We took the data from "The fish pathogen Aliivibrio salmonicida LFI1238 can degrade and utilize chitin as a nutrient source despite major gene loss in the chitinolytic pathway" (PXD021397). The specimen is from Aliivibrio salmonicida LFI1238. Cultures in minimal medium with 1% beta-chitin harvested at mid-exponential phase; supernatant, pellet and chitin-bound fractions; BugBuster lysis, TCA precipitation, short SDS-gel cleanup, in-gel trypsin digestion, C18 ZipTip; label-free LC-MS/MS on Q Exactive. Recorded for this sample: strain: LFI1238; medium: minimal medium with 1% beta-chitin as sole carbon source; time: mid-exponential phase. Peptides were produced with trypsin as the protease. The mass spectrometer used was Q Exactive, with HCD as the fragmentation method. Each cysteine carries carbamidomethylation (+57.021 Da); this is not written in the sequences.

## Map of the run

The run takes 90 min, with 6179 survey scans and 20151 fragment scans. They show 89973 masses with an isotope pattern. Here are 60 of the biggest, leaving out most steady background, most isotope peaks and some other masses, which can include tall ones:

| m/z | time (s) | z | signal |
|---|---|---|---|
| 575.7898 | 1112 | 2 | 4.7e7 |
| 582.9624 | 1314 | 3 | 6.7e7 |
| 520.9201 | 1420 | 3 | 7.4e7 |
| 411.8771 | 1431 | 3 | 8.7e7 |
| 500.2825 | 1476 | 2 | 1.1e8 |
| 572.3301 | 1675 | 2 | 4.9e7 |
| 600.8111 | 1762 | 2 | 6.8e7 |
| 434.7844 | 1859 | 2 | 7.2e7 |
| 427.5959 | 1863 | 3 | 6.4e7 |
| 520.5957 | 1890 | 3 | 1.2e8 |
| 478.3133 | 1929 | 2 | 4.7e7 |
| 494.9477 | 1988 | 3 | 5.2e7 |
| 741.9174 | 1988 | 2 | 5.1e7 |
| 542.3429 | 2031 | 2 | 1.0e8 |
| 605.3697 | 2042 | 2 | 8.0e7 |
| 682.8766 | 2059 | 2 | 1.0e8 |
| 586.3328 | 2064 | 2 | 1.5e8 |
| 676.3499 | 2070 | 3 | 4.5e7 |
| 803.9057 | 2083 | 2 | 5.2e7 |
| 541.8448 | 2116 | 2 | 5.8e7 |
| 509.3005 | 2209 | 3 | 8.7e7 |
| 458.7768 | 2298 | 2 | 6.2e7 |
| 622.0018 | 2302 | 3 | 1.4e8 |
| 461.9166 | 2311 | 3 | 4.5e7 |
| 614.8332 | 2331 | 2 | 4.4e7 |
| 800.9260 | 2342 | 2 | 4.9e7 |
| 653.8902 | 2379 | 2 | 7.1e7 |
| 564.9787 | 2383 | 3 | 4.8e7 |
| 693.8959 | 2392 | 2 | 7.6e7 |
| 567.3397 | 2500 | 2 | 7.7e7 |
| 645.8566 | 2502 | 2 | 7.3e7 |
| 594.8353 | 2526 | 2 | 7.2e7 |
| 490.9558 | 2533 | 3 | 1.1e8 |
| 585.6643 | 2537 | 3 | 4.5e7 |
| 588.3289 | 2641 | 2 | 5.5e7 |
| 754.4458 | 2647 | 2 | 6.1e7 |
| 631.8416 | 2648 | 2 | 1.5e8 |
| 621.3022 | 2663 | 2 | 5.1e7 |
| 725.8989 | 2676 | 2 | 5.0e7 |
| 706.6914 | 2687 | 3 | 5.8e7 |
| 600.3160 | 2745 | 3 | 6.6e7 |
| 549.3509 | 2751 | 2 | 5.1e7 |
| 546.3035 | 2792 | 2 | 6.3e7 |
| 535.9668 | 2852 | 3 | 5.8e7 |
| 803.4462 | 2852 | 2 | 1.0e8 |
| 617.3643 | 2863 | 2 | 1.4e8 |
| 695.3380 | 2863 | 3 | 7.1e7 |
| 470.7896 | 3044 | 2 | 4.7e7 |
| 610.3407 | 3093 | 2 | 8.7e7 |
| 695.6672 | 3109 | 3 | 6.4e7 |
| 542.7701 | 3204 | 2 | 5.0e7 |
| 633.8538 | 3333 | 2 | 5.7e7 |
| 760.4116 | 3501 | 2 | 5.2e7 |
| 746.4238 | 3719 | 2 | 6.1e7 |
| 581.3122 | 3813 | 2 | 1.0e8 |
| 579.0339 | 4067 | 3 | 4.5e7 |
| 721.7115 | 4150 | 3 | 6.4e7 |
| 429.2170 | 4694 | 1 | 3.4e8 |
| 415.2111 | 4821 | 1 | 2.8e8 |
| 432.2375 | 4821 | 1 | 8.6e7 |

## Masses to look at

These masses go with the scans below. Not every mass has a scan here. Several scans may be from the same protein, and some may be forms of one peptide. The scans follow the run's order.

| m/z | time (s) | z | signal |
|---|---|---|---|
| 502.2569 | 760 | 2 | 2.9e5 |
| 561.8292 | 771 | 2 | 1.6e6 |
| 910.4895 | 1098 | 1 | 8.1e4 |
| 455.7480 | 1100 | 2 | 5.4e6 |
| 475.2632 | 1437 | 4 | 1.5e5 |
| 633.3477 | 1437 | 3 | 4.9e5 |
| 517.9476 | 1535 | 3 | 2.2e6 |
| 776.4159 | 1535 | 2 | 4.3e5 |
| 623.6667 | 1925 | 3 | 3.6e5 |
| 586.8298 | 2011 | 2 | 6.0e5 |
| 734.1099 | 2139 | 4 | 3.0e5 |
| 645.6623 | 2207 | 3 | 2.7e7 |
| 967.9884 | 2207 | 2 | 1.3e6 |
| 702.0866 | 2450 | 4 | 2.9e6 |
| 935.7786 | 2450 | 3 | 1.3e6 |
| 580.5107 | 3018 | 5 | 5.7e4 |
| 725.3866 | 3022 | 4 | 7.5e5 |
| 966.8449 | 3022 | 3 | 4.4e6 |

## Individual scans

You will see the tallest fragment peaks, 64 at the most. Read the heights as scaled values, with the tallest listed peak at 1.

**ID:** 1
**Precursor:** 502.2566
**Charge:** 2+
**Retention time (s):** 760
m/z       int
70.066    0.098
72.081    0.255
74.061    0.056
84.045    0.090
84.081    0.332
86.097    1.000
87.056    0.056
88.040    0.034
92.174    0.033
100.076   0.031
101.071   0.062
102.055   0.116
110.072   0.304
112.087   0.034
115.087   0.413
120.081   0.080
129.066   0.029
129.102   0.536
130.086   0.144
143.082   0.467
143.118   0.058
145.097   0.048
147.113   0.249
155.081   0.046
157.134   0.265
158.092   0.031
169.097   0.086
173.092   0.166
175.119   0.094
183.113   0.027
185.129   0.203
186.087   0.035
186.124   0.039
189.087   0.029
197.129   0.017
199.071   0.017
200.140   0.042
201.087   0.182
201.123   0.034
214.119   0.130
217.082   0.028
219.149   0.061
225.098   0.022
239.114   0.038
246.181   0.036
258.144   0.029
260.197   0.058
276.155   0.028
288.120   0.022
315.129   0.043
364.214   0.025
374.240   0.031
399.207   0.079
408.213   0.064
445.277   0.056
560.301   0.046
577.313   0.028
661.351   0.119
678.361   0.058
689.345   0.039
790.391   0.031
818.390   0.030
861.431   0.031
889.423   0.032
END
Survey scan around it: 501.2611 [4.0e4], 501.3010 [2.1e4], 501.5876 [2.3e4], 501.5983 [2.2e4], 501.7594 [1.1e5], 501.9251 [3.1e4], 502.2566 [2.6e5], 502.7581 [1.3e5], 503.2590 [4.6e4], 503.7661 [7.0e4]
Top candidate: AAAESEANIK (0.99)
Source protein: Peptidyl-prolyl cis-trans isomerase (fkpA, B6EPR0)
Explained peaks: 84.05 is immonium E-H2O, 84.08 is immonium K-NH3, 86.10 is immonium L/I, 87.06 is immonium N, 102.06 is immonium E, 115.09 is a2, 129.10 is y1-H2O, 130.09 is y1-NH3, 143.08 is b2, 147.11 is y1, 186.12 is a3, 214.12 is b3, 260.20 is y2, 288.12 is AES internal, 315.13 is EAN internal, 374.24 is y3, 445.28 is y4, 661.35 is y6, 790.39 is y7, 861.43 is y8

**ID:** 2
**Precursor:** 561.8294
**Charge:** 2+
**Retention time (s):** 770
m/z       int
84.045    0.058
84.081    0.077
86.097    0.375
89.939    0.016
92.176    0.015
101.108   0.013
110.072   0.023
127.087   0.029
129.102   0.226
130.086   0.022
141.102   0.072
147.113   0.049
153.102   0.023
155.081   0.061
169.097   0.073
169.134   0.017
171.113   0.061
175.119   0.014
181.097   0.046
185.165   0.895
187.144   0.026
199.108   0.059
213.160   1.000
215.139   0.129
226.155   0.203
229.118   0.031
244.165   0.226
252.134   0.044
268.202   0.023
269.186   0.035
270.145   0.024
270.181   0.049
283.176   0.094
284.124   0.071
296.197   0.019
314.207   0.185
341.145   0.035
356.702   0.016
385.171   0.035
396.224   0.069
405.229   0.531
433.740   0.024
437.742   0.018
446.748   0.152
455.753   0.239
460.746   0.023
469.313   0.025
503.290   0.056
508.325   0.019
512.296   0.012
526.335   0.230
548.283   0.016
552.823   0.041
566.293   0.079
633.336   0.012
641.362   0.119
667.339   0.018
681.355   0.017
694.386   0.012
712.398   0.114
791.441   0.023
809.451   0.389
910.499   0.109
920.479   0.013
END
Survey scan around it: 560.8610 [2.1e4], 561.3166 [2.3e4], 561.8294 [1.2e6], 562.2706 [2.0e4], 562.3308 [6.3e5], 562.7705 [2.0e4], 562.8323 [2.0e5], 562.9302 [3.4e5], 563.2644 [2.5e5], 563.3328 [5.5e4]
Top candidate: VLTPADGPKPK (0.99)
Source protein: Peptidyl-prolyl cis-trans isomerase (fkpA, B6EPR0)
Explained peaks: 84.08 is immonium K-NH3, 86.10 is immonium L/I, 101.11 is immonium K, 127.09 is GP-CO internal, 129.10 is y1-H2O, 130.09 is y1-NH3, 141.10 is PA-CO internal, 147.11 is y1, 155.08 is GP internal, 169.10 is PA internal, 171.11 is TP-CO internal, 181.10 is TP-H2O internal, 185.17 is a2, 187.14 is LT-CO internal, 199.11 is TP internal, 213.16 is b2, 215.14 is LT internal, 226.16 is y2-H2O, 244.17 is y2, 252.13 is TPA-H2O internal, 270.15 is TPA internal, 283.18 is GPK internal, 284.12 is PAD internal, 296.20 is b3-H2O, 314.21 is b3, 341.15 is PADG internal, 356.70 is y7++, 385.17 is TPAD internal, 396.22 is y8-H2O++, 405.23 is y8++, 446.75 is y9-H2O++, 455.75 is y9++, 469.31 is y4, 503.29 is y10-H2O++, 512.30 is y10++, 526.34 is y5, 552.82 is prec-H2O++, 566.29 is PADGPK internal, 641.36 is y6, 694.39 is y7-H2O, 712.40 is y7, 791.44 is y8-H2O, 809.45 is y8, 910.50 is y9

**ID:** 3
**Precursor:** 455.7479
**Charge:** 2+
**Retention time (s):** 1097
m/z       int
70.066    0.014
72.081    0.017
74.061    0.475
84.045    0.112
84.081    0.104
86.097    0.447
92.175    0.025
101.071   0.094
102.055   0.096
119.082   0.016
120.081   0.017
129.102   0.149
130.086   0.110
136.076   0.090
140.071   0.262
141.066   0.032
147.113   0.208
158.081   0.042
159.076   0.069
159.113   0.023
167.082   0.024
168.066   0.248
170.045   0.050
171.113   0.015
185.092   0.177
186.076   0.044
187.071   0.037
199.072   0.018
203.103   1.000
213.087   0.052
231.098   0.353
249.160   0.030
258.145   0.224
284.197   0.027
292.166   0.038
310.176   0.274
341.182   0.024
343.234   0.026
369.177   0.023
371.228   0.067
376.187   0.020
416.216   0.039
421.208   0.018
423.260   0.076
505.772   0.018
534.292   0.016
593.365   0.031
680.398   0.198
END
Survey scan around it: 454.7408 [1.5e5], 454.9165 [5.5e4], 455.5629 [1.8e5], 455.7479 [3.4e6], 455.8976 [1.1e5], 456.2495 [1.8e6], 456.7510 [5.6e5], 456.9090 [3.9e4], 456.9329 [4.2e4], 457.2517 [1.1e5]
Top candidate: TESGLLYK (0.99)
Source protein: Peptidyl-prolyl cis-trans isomerase (fkpA, B6EPR0)
Explained peaks: 74.06 is a1, 84.05 is immonium E-H2O, 84.08 is immonium K-NH3, 86.10 is immonium L/I, 102.06 is immonium E, 129.10 is y1-H2O, 130.09 is y1-NH3, 136.08 is immonium Y, 147.11 is y1, 171.11 is GL internal, 203.10 is a2, 213.09 is b2-H2O, 231.10 is b2, 258.15 is SGL internal, 284.20 is GLL internal, 292.17 is y2-H2O, 310.18 is y2, 371.23 is SGLL internal, 423.26 is y3, 593.37 is y5, 680.40 is y6

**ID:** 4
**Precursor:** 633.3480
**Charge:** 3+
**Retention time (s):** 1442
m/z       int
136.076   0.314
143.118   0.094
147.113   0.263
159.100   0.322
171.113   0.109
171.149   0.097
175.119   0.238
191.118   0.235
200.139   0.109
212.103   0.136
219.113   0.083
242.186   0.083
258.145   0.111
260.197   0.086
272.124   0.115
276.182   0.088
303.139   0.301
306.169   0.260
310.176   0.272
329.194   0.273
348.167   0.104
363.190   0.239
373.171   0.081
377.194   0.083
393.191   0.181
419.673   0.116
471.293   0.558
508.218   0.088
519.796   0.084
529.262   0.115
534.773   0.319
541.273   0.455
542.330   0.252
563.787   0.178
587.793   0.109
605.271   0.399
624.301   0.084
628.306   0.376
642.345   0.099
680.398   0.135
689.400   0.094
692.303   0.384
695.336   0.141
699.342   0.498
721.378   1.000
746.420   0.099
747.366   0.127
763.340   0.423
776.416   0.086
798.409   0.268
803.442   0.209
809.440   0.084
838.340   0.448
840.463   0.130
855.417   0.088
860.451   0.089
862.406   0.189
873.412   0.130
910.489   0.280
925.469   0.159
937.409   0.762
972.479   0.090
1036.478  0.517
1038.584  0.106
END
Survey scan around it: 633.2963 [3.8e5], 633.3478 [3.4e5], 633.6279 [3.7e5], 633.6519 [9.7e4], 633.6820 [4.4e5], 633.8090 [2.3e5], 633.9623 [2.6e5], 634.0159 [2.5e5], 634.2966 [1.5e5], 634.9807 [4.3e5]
Relative to scan 3, the neutral mass is about 987.54 Da heavier. Recurring here: that scan's y1, y2 and y6.
Top candidate: FAKEDGVIKTESGLLYK (0.99)
Source protein: Peptidyl-prolyl cis-trans isomerase (fkpA, B6EPR0)
Explained peaks: 136.08 is immonium Y, 147.11 is y1, 191.12 is a2, 219.11 is b2, 310.18 is y2, 329.19 is b3-H2O, 519.80 is y9++, 680.40 is y6, 747.37 is b7, 776.42 is y14++, 809.44 is y7, 840.46 is y15++, 860.45 is b8, 910.49 is y8, 1038.58 is y9
Likely also present: KGEM(ox)NFDVVVASPDAM(ox)R [z=3] - 175.12 is y1, 393.19 is y3, 508.22 is y4, 605.27 is y5, 692.30 is y6, 763.34 is y7, 838.34 is b7, 862.41 is y8, 937.41 is b8, 1036.48 is b9

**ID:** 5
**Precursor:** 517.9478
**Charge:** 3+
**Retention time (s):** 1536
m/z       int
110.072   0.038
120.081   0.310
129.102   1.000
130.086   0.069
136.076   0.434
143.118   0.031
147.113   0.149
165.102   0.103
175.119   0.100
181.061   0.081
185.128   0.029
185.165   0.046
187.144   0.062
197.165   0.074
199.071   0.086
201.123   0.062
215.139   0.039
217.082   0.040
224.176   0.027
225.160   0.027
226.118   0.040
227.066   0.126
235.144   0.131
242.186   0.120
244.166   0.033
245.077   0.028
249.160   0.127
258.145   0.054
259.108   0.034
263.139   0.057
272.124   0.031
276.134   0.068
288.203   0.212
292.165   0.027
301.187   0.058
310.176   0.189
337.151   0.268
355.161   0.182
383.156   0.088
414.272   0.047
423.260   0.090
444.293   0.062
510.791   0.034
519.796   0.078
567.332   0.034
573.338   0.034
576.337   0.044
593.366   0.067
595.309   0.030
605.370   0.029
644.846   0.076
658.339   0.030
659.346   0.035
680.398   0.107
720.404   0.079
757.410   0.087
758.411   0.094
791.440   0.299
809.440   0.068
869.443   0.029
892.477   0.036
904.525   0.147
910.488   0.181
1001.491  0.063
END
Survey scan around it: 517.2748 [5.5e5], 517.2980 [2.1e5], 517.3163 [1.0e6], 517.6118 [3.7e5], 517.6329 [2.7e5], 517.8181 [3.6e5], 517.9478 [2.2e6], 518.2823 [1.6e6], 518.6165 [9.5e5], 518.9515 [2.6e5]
Relative to scan 4, the neutral mass is about 346.20 Da lighter. The peaks in common include that scan's y1, y2, y6, y7, y8 and y9++.
Top candidate: EDGVIKTESGLLYK (0.99)
Source protein: Peptidyl-prolyl cis-trans isomerase (fkpA, B6EPR0)
Explained peaks: 129.10 is y1-H2O, 130.09 is y1-NH3, 136.08 is immonium Y, 147.11 is y1, 217.08 is a2, 227.07 is b2-H2O, 245.08 is b2, 258.15 is SGL internal, 272.12 is DGV internal, 292.17 is y2-H2O, 310.18 is y2, 383.16 is b4-H2O, 423.26 is y3, 510.79 is y9-H2O++, 519.80 is y9++, 567.33 is y10-H2O++, 576.34 is y10++, 593.37 is y5, 680.40 is y6, 809.44 is y7, 892.48 is y8-H2O, 910.49 is y8

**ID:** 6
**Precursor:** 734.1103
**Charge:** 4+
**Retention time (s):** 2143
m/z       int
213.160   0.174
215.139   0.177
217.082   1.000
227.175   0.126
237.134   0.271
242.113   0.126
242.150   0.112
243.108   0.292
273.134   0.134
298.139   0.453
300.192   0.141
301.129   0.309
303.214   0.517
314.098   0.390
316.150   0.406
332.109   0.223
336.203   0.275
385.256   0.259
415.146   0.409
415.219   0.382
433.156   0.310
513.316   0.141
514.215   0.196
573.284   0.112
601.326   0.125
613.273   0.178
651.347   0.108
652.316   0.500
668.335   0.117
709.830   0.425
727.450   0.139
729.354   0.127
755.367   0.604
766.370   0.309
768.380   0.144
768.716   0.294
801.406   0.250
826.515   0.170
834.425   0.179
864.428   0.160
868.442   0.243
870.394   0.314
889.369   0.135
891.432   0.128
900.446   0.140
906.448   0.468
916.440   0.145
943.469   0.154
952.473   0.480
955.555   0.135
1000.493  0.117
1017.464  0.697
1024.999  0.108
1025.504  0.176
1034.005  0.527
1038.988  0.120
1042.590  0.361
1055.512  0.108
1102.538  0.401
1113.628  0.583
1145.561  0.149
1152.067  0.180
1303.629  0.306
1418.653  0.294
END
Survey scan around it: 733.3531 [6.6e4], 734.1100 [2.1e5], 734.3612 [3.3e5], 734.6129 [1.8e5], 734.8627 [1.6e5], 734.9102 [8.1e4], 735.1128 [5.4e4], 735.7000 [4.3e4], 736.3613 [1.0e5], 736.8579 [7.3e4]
Top candidate: DTDTVVVHYTGTLIDGTKFDSSYDRK (0.99)
Source protein: Peptidyl-prolyl cis-trans isomerase (fkpA, B6EPR0)
Explained peaks: 215.14 is TL internal, 217.08 is b2, 227.18 is LI internal, 237.13 is VH internal, 273.13 is HY-CO internal, 298.14 is DTV-H2O internal, 300.19 is TVV internal, 301.13 is HY internal, 303.21 is y2, 314.10 is b3-H2O, 316.15 is DTV internal, 332.11 is b3, 336.20 is VVH internal, 415.15 is b4-H2O, 415.22 is DTVV internal, 433.16 is b4, 514.22 is b5-H2O, 573.28 is y9++, 652.32 is y11++, 668.34 is y5, 709.83 is y12++, 755.37 is y6, 766.37 is y13++, 768.38 is y20+++, 768.72 is y20+++ M+1, 801.41 is y21+++, 834.43 is y22+++, 864.43 is y15-H2O++, 870.39 is y7, 906.45 is y24+++, 943.47 is y17-H2O++, 952.47 is y17++, 1017.46 is y8, 1025.00 is y18-H2O++, 1025.50 is y18-H2O++ M+1, 1034.01 is y18++, 1102.54 is y19++, 1145.56 is y9, 1152.07 is y20++, 1303.63 is y11, 1418.65 is y12

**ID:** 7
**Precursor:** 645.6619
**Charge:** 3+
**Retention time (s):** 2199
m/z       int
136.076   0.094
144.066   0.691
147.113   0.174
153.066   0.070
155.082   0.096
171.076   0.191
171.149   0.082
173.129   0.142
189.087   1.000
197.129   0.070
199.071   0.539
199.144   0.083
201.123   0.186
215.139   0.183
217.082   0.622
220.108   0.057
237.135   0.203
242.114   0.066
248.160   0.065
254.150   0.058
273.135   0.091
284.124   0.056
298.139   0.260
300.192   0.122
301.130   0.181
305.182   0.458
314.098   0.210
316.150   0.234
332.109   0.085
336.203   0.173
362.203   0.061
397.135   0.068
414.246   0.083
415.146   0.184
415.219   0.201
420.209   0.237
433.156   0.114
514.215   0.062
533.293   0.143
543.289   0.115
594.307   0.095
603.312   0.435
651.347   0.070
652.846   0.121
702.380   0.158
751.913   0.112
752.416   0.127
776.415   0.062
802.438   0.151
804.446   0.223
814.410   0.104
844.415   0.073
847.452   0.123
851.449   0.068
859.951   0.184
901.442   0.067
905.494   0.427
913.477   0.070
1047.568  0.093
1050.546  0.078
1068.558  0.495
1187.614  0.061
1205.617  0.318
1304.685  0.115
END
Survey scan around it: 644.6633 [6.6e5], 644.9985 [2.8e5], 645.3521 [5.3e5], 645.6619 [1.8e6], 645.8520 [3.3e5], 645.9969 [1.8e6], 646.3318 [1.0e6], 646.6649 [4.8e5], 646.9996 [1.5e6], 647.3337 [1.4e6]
Against scan 6, this peptide measures about 998.45 Da lighter. Recurring here: that scan's b2, b3 and b4. Shifted by that mass, divided by the ion's charge: scan 6's y9 to 147.11 (y1 here), y11 to 305.18 (y3 here), y12 to 420.21 (y4 here), y19++ to 603.31 (y11++ here), y20++ to 652.85 (y12++ here).
Top candidate: DTDTVVVHYTGTLIDGTK (0.99)
Source protein: Peptidyl-prolyl cis-trans isomerase (fkpA, B6EPR0)
Explained peaks: 136.08 is immonium Y, 147.11 is y1, 171.15 is VV-CO internal, 173.13 is TV-CO internal, 189.09 is a2, 197.13 is TL-H2O internal, 199.07 is b2-H2O, 199.14 is VV internal, 201.12 is TV internal, 215.14 is TL internal, 217.08 is b2, 237.14 is VH internal, 248.16 is y2, 273.14 is HY-CO internal, 298.14 is DTV-H2O internal, 300.19 is TVV internal, 301.13 is HY internal, 305.18 is y3, 314.10 is b3-H2O, 316.15 is DTV internal, 332.11 is b3, 336.20 is VVH internal, 415.15 is b4-H2O, 415.22 is DTVV internal, 420.21 is y4, 433.16 is b4, 514.22 is b5-H2O, 533.29 is y5, 594.31 is y11-H2O++, 603.31 is y11++, 652.85 is y12++, 702.38 is y13++, 751.91 is y14++, 752.42 is y14++ M+1, 802.44 is y15++, 804.45 is y8, 844.42 is b16++, 859.95 is y16++, 905.49 is y9, 1050.55 is y10-H2O, 1068.56 is y10, 1187.61 is y11-H2O, 1205.62 is y11, 1304.69 is y12

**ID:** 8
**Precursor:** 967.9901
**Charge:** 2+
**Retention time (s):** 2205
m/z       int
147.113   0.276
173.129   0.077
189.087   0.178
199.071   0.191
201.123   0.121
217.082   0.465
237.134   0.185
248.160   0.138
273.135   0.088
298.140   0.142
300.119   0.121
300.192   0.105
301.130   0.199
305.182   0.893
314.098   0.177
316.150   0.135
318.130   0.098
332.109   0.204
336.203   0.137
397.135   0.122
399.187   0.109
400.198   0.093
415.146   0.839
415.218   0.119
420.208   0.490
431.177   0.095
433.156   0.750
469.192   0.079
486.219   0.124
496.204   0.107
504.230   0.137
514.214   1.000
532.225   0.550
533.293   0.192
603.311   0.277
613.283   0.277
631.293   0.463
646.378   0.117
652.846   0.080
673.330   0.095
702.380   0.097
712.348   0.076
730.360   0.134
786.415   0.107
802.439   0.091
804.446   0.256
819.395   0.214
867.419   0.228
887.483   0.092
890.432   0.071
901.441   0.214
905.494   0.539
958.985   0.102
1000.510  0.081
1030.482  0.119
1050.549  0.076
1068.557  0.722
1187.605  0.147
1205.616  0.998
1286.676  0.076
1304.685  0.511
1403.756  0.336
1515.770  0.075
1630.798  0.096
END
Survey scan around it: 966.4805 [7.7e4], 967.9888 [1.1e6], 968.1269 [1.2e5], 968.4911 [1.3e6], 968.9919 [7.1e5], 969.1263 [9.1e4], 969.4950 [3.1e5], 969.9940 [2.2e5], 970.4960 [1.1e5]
Same neutral mass as scan 7, at another charge and at about the same time. Recurring here: scan 7's y9, y10, y11, y11++, y12, y12++, y13++ and y15++.
Top candidate: DTDTVVVHYTGTLIDGTK (0.99)
Source protein: Peptidyl-prolyl cis-trans isomerase (fkpA, B6EPR0)
Explained peaks: 147.11 is y1, 173.13 is TV-CO internal, 189.09 is a2, 199.07 is b2-H2O, 201.12 is TV internal, 217.08 is b2, 237.13 is VH internal, 248.16 is y2, 273.14 is HY-CO internal, 298.14 is DTV-H2O internal, 300.12 is TDT-H2O internal, 300.19 is TVV internal, 301.13 is HY internal, 305.18 is y3, 314.10 is b3-H2O, 316.15 is DTV internal, 318.13 is TDT internal, 332.11 is b3, 336.20 is VVH internal, 400.20 is VHY internal, 415.15 is b4-H2O, 415.22 is DTVV internal, 420.21 is y4, 433.16 is b4, 504.23 is a5, 514.21 is b5-H2O, 532.23 is b5, 533.29 is y5, 603.31 is y11++, 613.28 is b6-H2O, 631.29 is b6, 646.38 is y6, 652.85 is y12++, 702.38 is y13++, 712.35 is b7-H2O, 730.36 is b7, 802.44 is y15++, 804.45 is y8, 867.42 is b8, 887.48 is y9-H2O, 905.49 is y9, 958.99 is prec-H2O++, 1030.48 is b9, 1050.55 is y10-H2O, 1068.56 is y10, 1187.61 is y11-H2O, 1205.62 is y11, 1286.68 is y12-H2O, 1304.69 is y12, 1403.76 is y13, 1515.77 is b14, 1630.80 is b15

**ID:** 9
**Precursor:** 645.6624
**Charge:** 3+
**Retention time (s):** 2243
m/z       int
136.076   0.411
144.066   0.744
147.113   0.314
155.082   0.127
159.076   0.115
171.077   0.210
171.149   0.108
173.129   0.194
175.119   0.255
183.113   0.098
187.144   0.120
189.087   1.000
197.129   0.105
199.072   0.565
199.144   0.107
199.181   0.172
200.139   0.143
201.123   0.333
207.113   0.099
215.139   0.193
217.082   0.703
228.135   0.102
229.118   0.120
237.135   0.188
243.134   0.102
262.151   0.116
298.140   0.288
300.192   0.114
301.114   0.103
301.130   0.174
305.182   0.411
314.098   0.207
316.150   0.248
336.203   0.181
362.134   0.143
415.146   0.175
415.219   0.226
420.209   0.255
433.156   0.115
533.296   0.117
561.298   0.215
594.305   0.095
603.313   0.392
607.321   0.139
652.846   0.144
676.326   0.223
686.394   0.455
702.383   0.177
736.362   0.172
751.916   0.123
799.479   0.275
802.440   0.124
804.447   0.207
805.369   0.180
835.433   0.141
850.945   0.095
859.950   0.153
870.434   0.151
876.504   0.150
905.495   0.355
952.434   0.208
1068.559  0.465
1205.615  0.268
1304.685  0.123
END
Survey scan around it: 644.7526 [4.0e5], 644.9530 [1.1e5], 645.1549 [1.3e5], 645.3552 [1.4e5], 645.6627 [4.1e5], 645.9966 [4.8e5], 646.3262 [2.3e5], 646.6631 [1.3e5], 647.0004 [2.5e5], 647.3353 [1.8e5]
Same neutral mass as scan 8, in a different charge state. Recurring here: scan 8's y9, y10, y11, y11++, y12, y12++, y13++ and y15++.
Top candidate: DTDTVVVHYTGTLIDGTK (0.99)
Source protein: Peptidyl-prolyl cis-trans isomerase (fkpA, B6EPR0)
Explained peaks: 136.08 is immonium Y, 147.11 is y1, 159.08 is TG internal, 171.15 is VV-CO internal, 173.13 is TV-CO internal, 183.11 is TV-H2O internal, 187.14 is TL-CO internal, 189.09 is a2, 197.13 is TL-H2O internal, 199.07 is b2-H2O, 199.14 is VV internal, 201.12 is TV internal, 215.14 is TL internal, 217.08 is b2, 229.12 is ID internal, 237.14 is VH internal, 298.14 is DTV-H2O internal, 300.19 is TVV internal, 301.13 is HY internal, 305.18 is y3, 314.10 is b3-H2O, 316.15 is DTV internal, 336.20 is VVH internal, 415.15 is b4-H2O, 415.22 is DTVV internal, 420.21 is y4, 433.16 is b4, 533.30 is y5, 594.31 is y11-H2O++, 603.31 is y11++, 607.32 is y17+++, 652.85 is y12++, 702.38 is y13++, 751.92 is y14++, 802.44 is y15++, 804.45 is y8, 850.95 is y16-H2O++, 859.95 is y16++, 905.50 is y9, 1068.56 is y10, 1205.62 is y11, 1304.69 is y12

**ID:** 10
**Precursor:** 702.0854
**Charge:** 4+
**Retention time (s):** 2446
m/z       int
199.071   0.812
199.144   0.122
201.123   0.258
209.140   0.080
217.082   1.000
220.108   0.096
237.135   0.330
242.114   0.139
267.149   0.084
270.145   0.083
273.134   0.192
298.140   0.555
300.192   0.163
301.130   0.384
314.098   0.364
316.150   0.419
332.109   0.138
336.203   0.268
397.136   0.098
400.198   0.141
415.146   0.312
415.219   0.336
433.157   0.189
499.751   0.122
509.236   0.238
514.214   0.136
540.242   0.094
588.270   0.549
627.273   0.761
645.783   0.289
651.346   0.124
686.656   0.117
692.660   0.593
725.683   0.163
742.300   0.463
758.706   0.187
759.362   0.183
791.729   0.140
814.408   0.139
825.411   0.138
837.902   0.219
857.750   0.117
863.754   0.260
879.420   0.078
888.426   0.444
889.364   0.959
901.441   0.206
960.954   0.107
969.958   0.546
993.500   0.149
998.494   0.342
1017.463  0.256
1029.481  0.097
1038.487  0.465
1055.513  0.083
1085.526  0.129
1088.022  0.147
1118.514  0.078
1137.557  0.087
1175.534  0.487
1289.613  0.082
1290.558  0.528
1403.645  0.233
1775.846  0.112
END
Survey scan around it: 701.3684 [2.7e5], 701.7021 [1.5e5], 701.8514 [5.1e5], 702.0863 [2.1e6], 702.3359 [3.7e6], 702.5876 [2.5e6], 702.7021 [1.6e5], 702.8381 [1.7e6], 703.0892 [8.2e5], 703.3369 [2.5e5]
Compared with scan 6, the neutral mass is about 128.10 Da lighter. Recurring here: that scan's b2, b3 and b4. Moved by the same mass: scan 6's y5 to 540.24 (y4 here), y6 to 627.27 (y5 here), y7 to 742.30 (y6 here), y8 to 889.36 (y7 here), y9 to 1017.46 (y8 here).
Top candidate: DTDTVVVHYTGTLIDGTKFDSSYDR (0.99)
Source protein: Peptidyl-prolyl cis-trans isomerase (fkpA, B6EPR0)
Explained peaks: 199.07 is b2-H2O, 199.14 is VV internal, 201.12 is TV internal, 209.14 is VH-CO internal, 217.08 is b2, 237.14 is VH internal, 273.13 is HY-CO internal, 298.14 is DTV-H2O internal, 300.19 is TVV internal, 301.13 is HY internal, 314.10 is b3-H2O, 316.15 is DTV internal, 332.11 is b3, 336.20 is VVH internal, 400.20 is VHY internal, 415.15 is b4-H2O, 415.22 is DTVV internal, 433.16 is b4, 509.24 is y8++, 514.21 is b5-H2O, 540.24 is y4, 588.27 is y10++, 627.27 is y5, 645.78 is y11++, 692.66 is y18+++, 725.68 is y19+++, 742.30 is y6, 758.71 is y20+++, 791.73 is y21+++, 825.41 is y22+++, 837.90 is y15++, 863.75 is y23+++, 879.42 is y16-H2O++, 888.43 is y16++, 889.36 is y7, 960.95 is y17-H2O++, 969.96 is y17++, 1017.46 is y8, 1029.48 is y18-H2O++, 1038.49 is y18++, 1088.02 is y19++, 1118.51 is y9, 1137.56 is y20++, 1175.53 is y10, 1290.56 is y11, 1403.65 is y12, 1775.85 is y16
Likely also present: IGFSPSTFGAGFSK [z=2] - 814.41 is y8, 901.44 is y9, 998.49 is y10, 1085.53 is y11, 1289.61 is y13

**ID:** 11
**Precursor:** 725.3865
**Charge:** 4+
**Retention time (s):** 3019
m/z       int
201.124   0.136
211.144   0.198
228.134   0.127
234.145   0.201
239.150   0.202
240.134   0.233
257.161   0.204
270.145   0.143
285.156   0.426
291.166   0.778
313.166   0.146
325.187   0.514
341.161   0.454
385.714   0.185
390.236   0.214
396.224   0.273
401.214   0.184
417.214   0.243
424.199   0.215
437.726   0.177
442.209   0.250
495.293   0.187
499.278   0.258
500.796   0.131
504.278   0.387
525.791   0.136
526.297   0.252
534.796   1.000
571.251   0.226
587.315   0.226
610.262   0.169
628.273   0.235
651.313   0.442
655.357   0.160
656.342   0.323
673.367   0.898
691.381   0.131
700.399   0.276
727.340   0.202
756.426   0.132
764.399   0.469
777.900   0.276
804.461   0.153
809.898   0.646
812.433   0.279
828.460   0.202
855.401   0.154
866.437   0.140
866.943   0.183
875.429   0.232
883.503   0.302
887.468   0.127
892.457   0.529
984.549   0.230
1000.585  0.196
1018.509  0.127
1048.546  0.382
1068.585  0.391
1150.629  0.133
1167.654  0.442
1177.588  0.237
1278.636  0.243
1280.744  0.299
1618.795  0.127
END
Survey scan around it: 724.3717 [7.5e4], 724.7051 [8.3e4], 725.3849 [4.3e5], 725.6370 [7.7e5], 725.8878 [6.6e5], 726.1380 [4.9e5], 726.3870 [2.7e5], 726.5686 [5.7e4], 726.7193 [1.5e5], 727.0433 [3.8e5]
Top candidate: KQPATFPLNAVIPGWTEGVQLM(ox)NVGSK (0.99)
Source protein: Peptidyl-prolyl cis-trans isomerase (fkpA, B6EPR0)
Explained peaks: 211.14 is PL internal, 228.13 is LN internal, 234.15 is y2, 239.15 is b2-H2O, 240.13 is b2-NH3, 257.16 is b2, 270.15 is PAT internal, 285.16 is NAV internal, 291.17 is y3, 325.19 is PLN internal, 341.16 is PGW internal, 385.71 is b7++, 390.24 is y4, 396.22 is PLNA internal, 417.21 is PATF internal, 437.73 is y8-H2O++, 442.21 is PGWT internal, 495.29 is PLNAV internal, 499.28 is b9++, 504.28 is y5, 525.79 is b10-H2O++, 526.30 is b5, 534.80 is b10++, 571.25 is PGWTE internal, 587.32 is y6-CH4SO, 628.27 is PGWTEG internal, 651.31 is y6, 655.36 is b6-H2O, 656.34 is b6-NH3, 673.37 is b6, 700.40 is y7-CH4SO, 764.40 is y7, 777.90 is y15-CH4SO++, 809.90 is y15++, 828.46 is y8-CH4SO, 866.44 is y16++, 866.94 is y16++ M+1, 875.43 is y8-NH3, 883.50 is b8, 892.46 is y8, 984.55 is y10-CH4SO, 1048.55 is y10, 1068.59 is b10, 1150.63 is b11-NH3, 1167.65 is b11, 1177.59 is y11, 1278.64 is y12, 1280.74 is b12, 1618.80 is y15

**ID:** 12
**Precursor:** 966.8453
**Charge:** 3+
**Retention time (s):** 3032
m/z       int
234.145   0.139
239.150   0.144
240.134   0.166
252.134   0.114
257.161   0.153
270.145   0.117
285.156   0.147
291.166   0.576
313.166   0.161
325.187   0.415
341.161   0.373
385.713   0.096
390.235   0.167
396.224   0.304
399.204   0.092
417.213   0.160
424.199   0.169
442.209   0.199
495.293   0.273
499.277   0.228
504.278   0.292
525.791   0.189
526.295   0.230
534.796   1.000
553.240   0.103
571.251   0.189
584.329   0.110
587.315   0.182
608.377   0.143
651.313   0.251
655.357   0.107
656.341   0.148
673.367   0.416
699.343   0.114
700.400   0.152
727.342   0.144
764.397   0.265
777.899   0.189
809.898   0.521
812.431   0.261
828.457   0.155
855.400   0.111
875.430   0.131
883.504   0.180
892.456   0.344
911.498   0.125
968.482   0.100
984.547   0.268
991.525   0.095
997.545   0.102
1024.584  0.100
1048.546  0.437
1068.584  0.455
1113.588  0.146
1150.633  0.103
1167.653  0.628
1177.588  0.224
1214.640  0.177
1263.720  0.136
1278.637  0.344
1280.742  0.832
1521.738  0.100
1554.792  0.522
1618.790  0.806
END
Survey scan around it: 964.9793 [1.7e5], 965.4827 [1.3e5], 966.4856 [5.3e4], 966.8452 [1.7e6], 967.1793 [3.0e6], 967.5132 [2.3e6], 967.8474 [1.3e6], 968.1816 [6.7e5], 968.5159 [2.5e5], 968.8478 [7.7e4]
Same neutral mass as scan 11, at another charge and at about the same time. Shared peaks include scan 11's y6, y7, y8, y10, y11, y12, y15 and y15++.
Top candidate: KQPATFPLNAVIPGWTEGVQLM(ox)NVGSK (0.99)
Source protein: Peptidyl-prolyl cis-trans isomerase (fkpA, B6EPR0)
Explained peaks: 234.15 is y2, 239.15 is b2-H2O, 240.13 is b2-NH3, 252.13 is PAT-H2O internal, 257.16 is b2, 270.15 is PAT internal, 285.16 is NAV internal, 291.17 is y3, 325.19 is PLN internal, 341.16 is PGW internal, 385.71 is b7++, 390.24 is y4, 396.22 is PLNA internal, 417.21 is PATF internal, 442.21 is PGWT internal, 495.29 is PLNAV internal, 499.28 is b9++, 504.28 is y5, 525.79 is b10-H2O++, 526.30 is b5, 534.80 is b10++, 571.25 is PGWTE internal, 584.33 is b11++, 587.32 is y6-CH4SO, 608.38 is PLNAVI internal, 651.31 is y6, 655.36 is b6-H2O, 656.34 is b6-NH3, 673.37 is b6, 700.40 is y7-CH4SO, 764.40 is y7, 777.90 is y15-CH4SO++, 809.90 is y15++, 828.46 is y8-CH4SO, 875.43 is y8-NH3, 883.50 is b8, 892.46 is y8, 984.55 is y10-CH4SO, 991.53 is y9, 997.55 is b9, 1048.55 is y10, 1068.58 is b10, 1113.59 is y21++, 1150.63 is b11-NH3, 1167.65 is b11, 1177.59 is y11, 1214.64 is y12-CH4SO, 1263.72 is b12-NH3, 1278.64 is y12, 1280.74 is b12, 1521.74 is y14, 1554.79 is y15-CH4SO, 1618.79 is y15

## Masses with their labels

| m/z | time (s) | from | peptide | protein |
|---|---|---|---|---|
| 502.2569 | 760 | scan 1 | AAAESEANIK | fkpA |
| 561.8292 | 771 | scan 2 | VLTPADGPKPK | fkpA |
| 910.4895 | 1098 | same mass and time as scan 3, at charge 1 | TESGLLYK | fkpA |
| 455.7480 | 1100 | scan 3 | TESGLLYK | fkpA |
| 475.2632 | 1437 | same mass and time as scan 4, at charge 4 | FAKEDGVIKTESGLLYK | fkpA |
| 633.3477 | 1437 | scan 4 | FAKEDGVIKTESGLLYK | fkpA |
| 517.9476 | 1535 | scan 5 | EDGVIKTESGLLYK | fkpA |
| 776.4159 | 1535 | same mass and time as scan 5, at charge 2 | EDGVIKTESGLLYK | fkpA |
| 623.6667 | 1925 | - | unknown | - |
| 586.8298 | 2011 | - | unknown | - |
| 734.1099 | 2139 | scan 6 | DTDTVVVHYTGTLIDGTKFDSSYDRK | fkpA |
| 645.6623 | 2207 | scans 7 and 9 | DTDTVVVHYTGTLIDGTK | fkpA |
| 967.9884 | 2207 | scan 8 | DTDTVVVHYTGTLIDGTK | fkpA |
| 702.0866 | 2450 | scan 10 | DTDTVVVHYTGTLIDGTKFDSSYDR | fkpA |
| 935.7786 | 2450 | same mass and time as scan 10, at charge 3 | DTDTVVVHYTGTLIDGTKFDSSYDR | fkpA |
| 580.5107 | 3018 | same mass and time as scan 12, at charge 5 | KQPATFPLNAVIPGWTEGVQLM(ox)NVGSK | fkpA |
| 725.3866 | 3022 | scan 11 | KQPATFPLNAVIPGWTEGVQLM(ox)NVGSK | fkpA |
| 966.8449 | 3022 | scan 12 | KQPATFPLNAVIPGWTEGVQLM(ox)NVGSK | fkpA |

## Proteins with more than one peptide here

- Scans 1, 2, 3, 4, 5, 6, 7, 8, 9, 10, 11 and 12: 9 peptides of Peptidyl-prolyl cis-trans isomerase (fkpA, B6EPR0). These scans cover residues 125-134 and 143-222 of its 264 residues.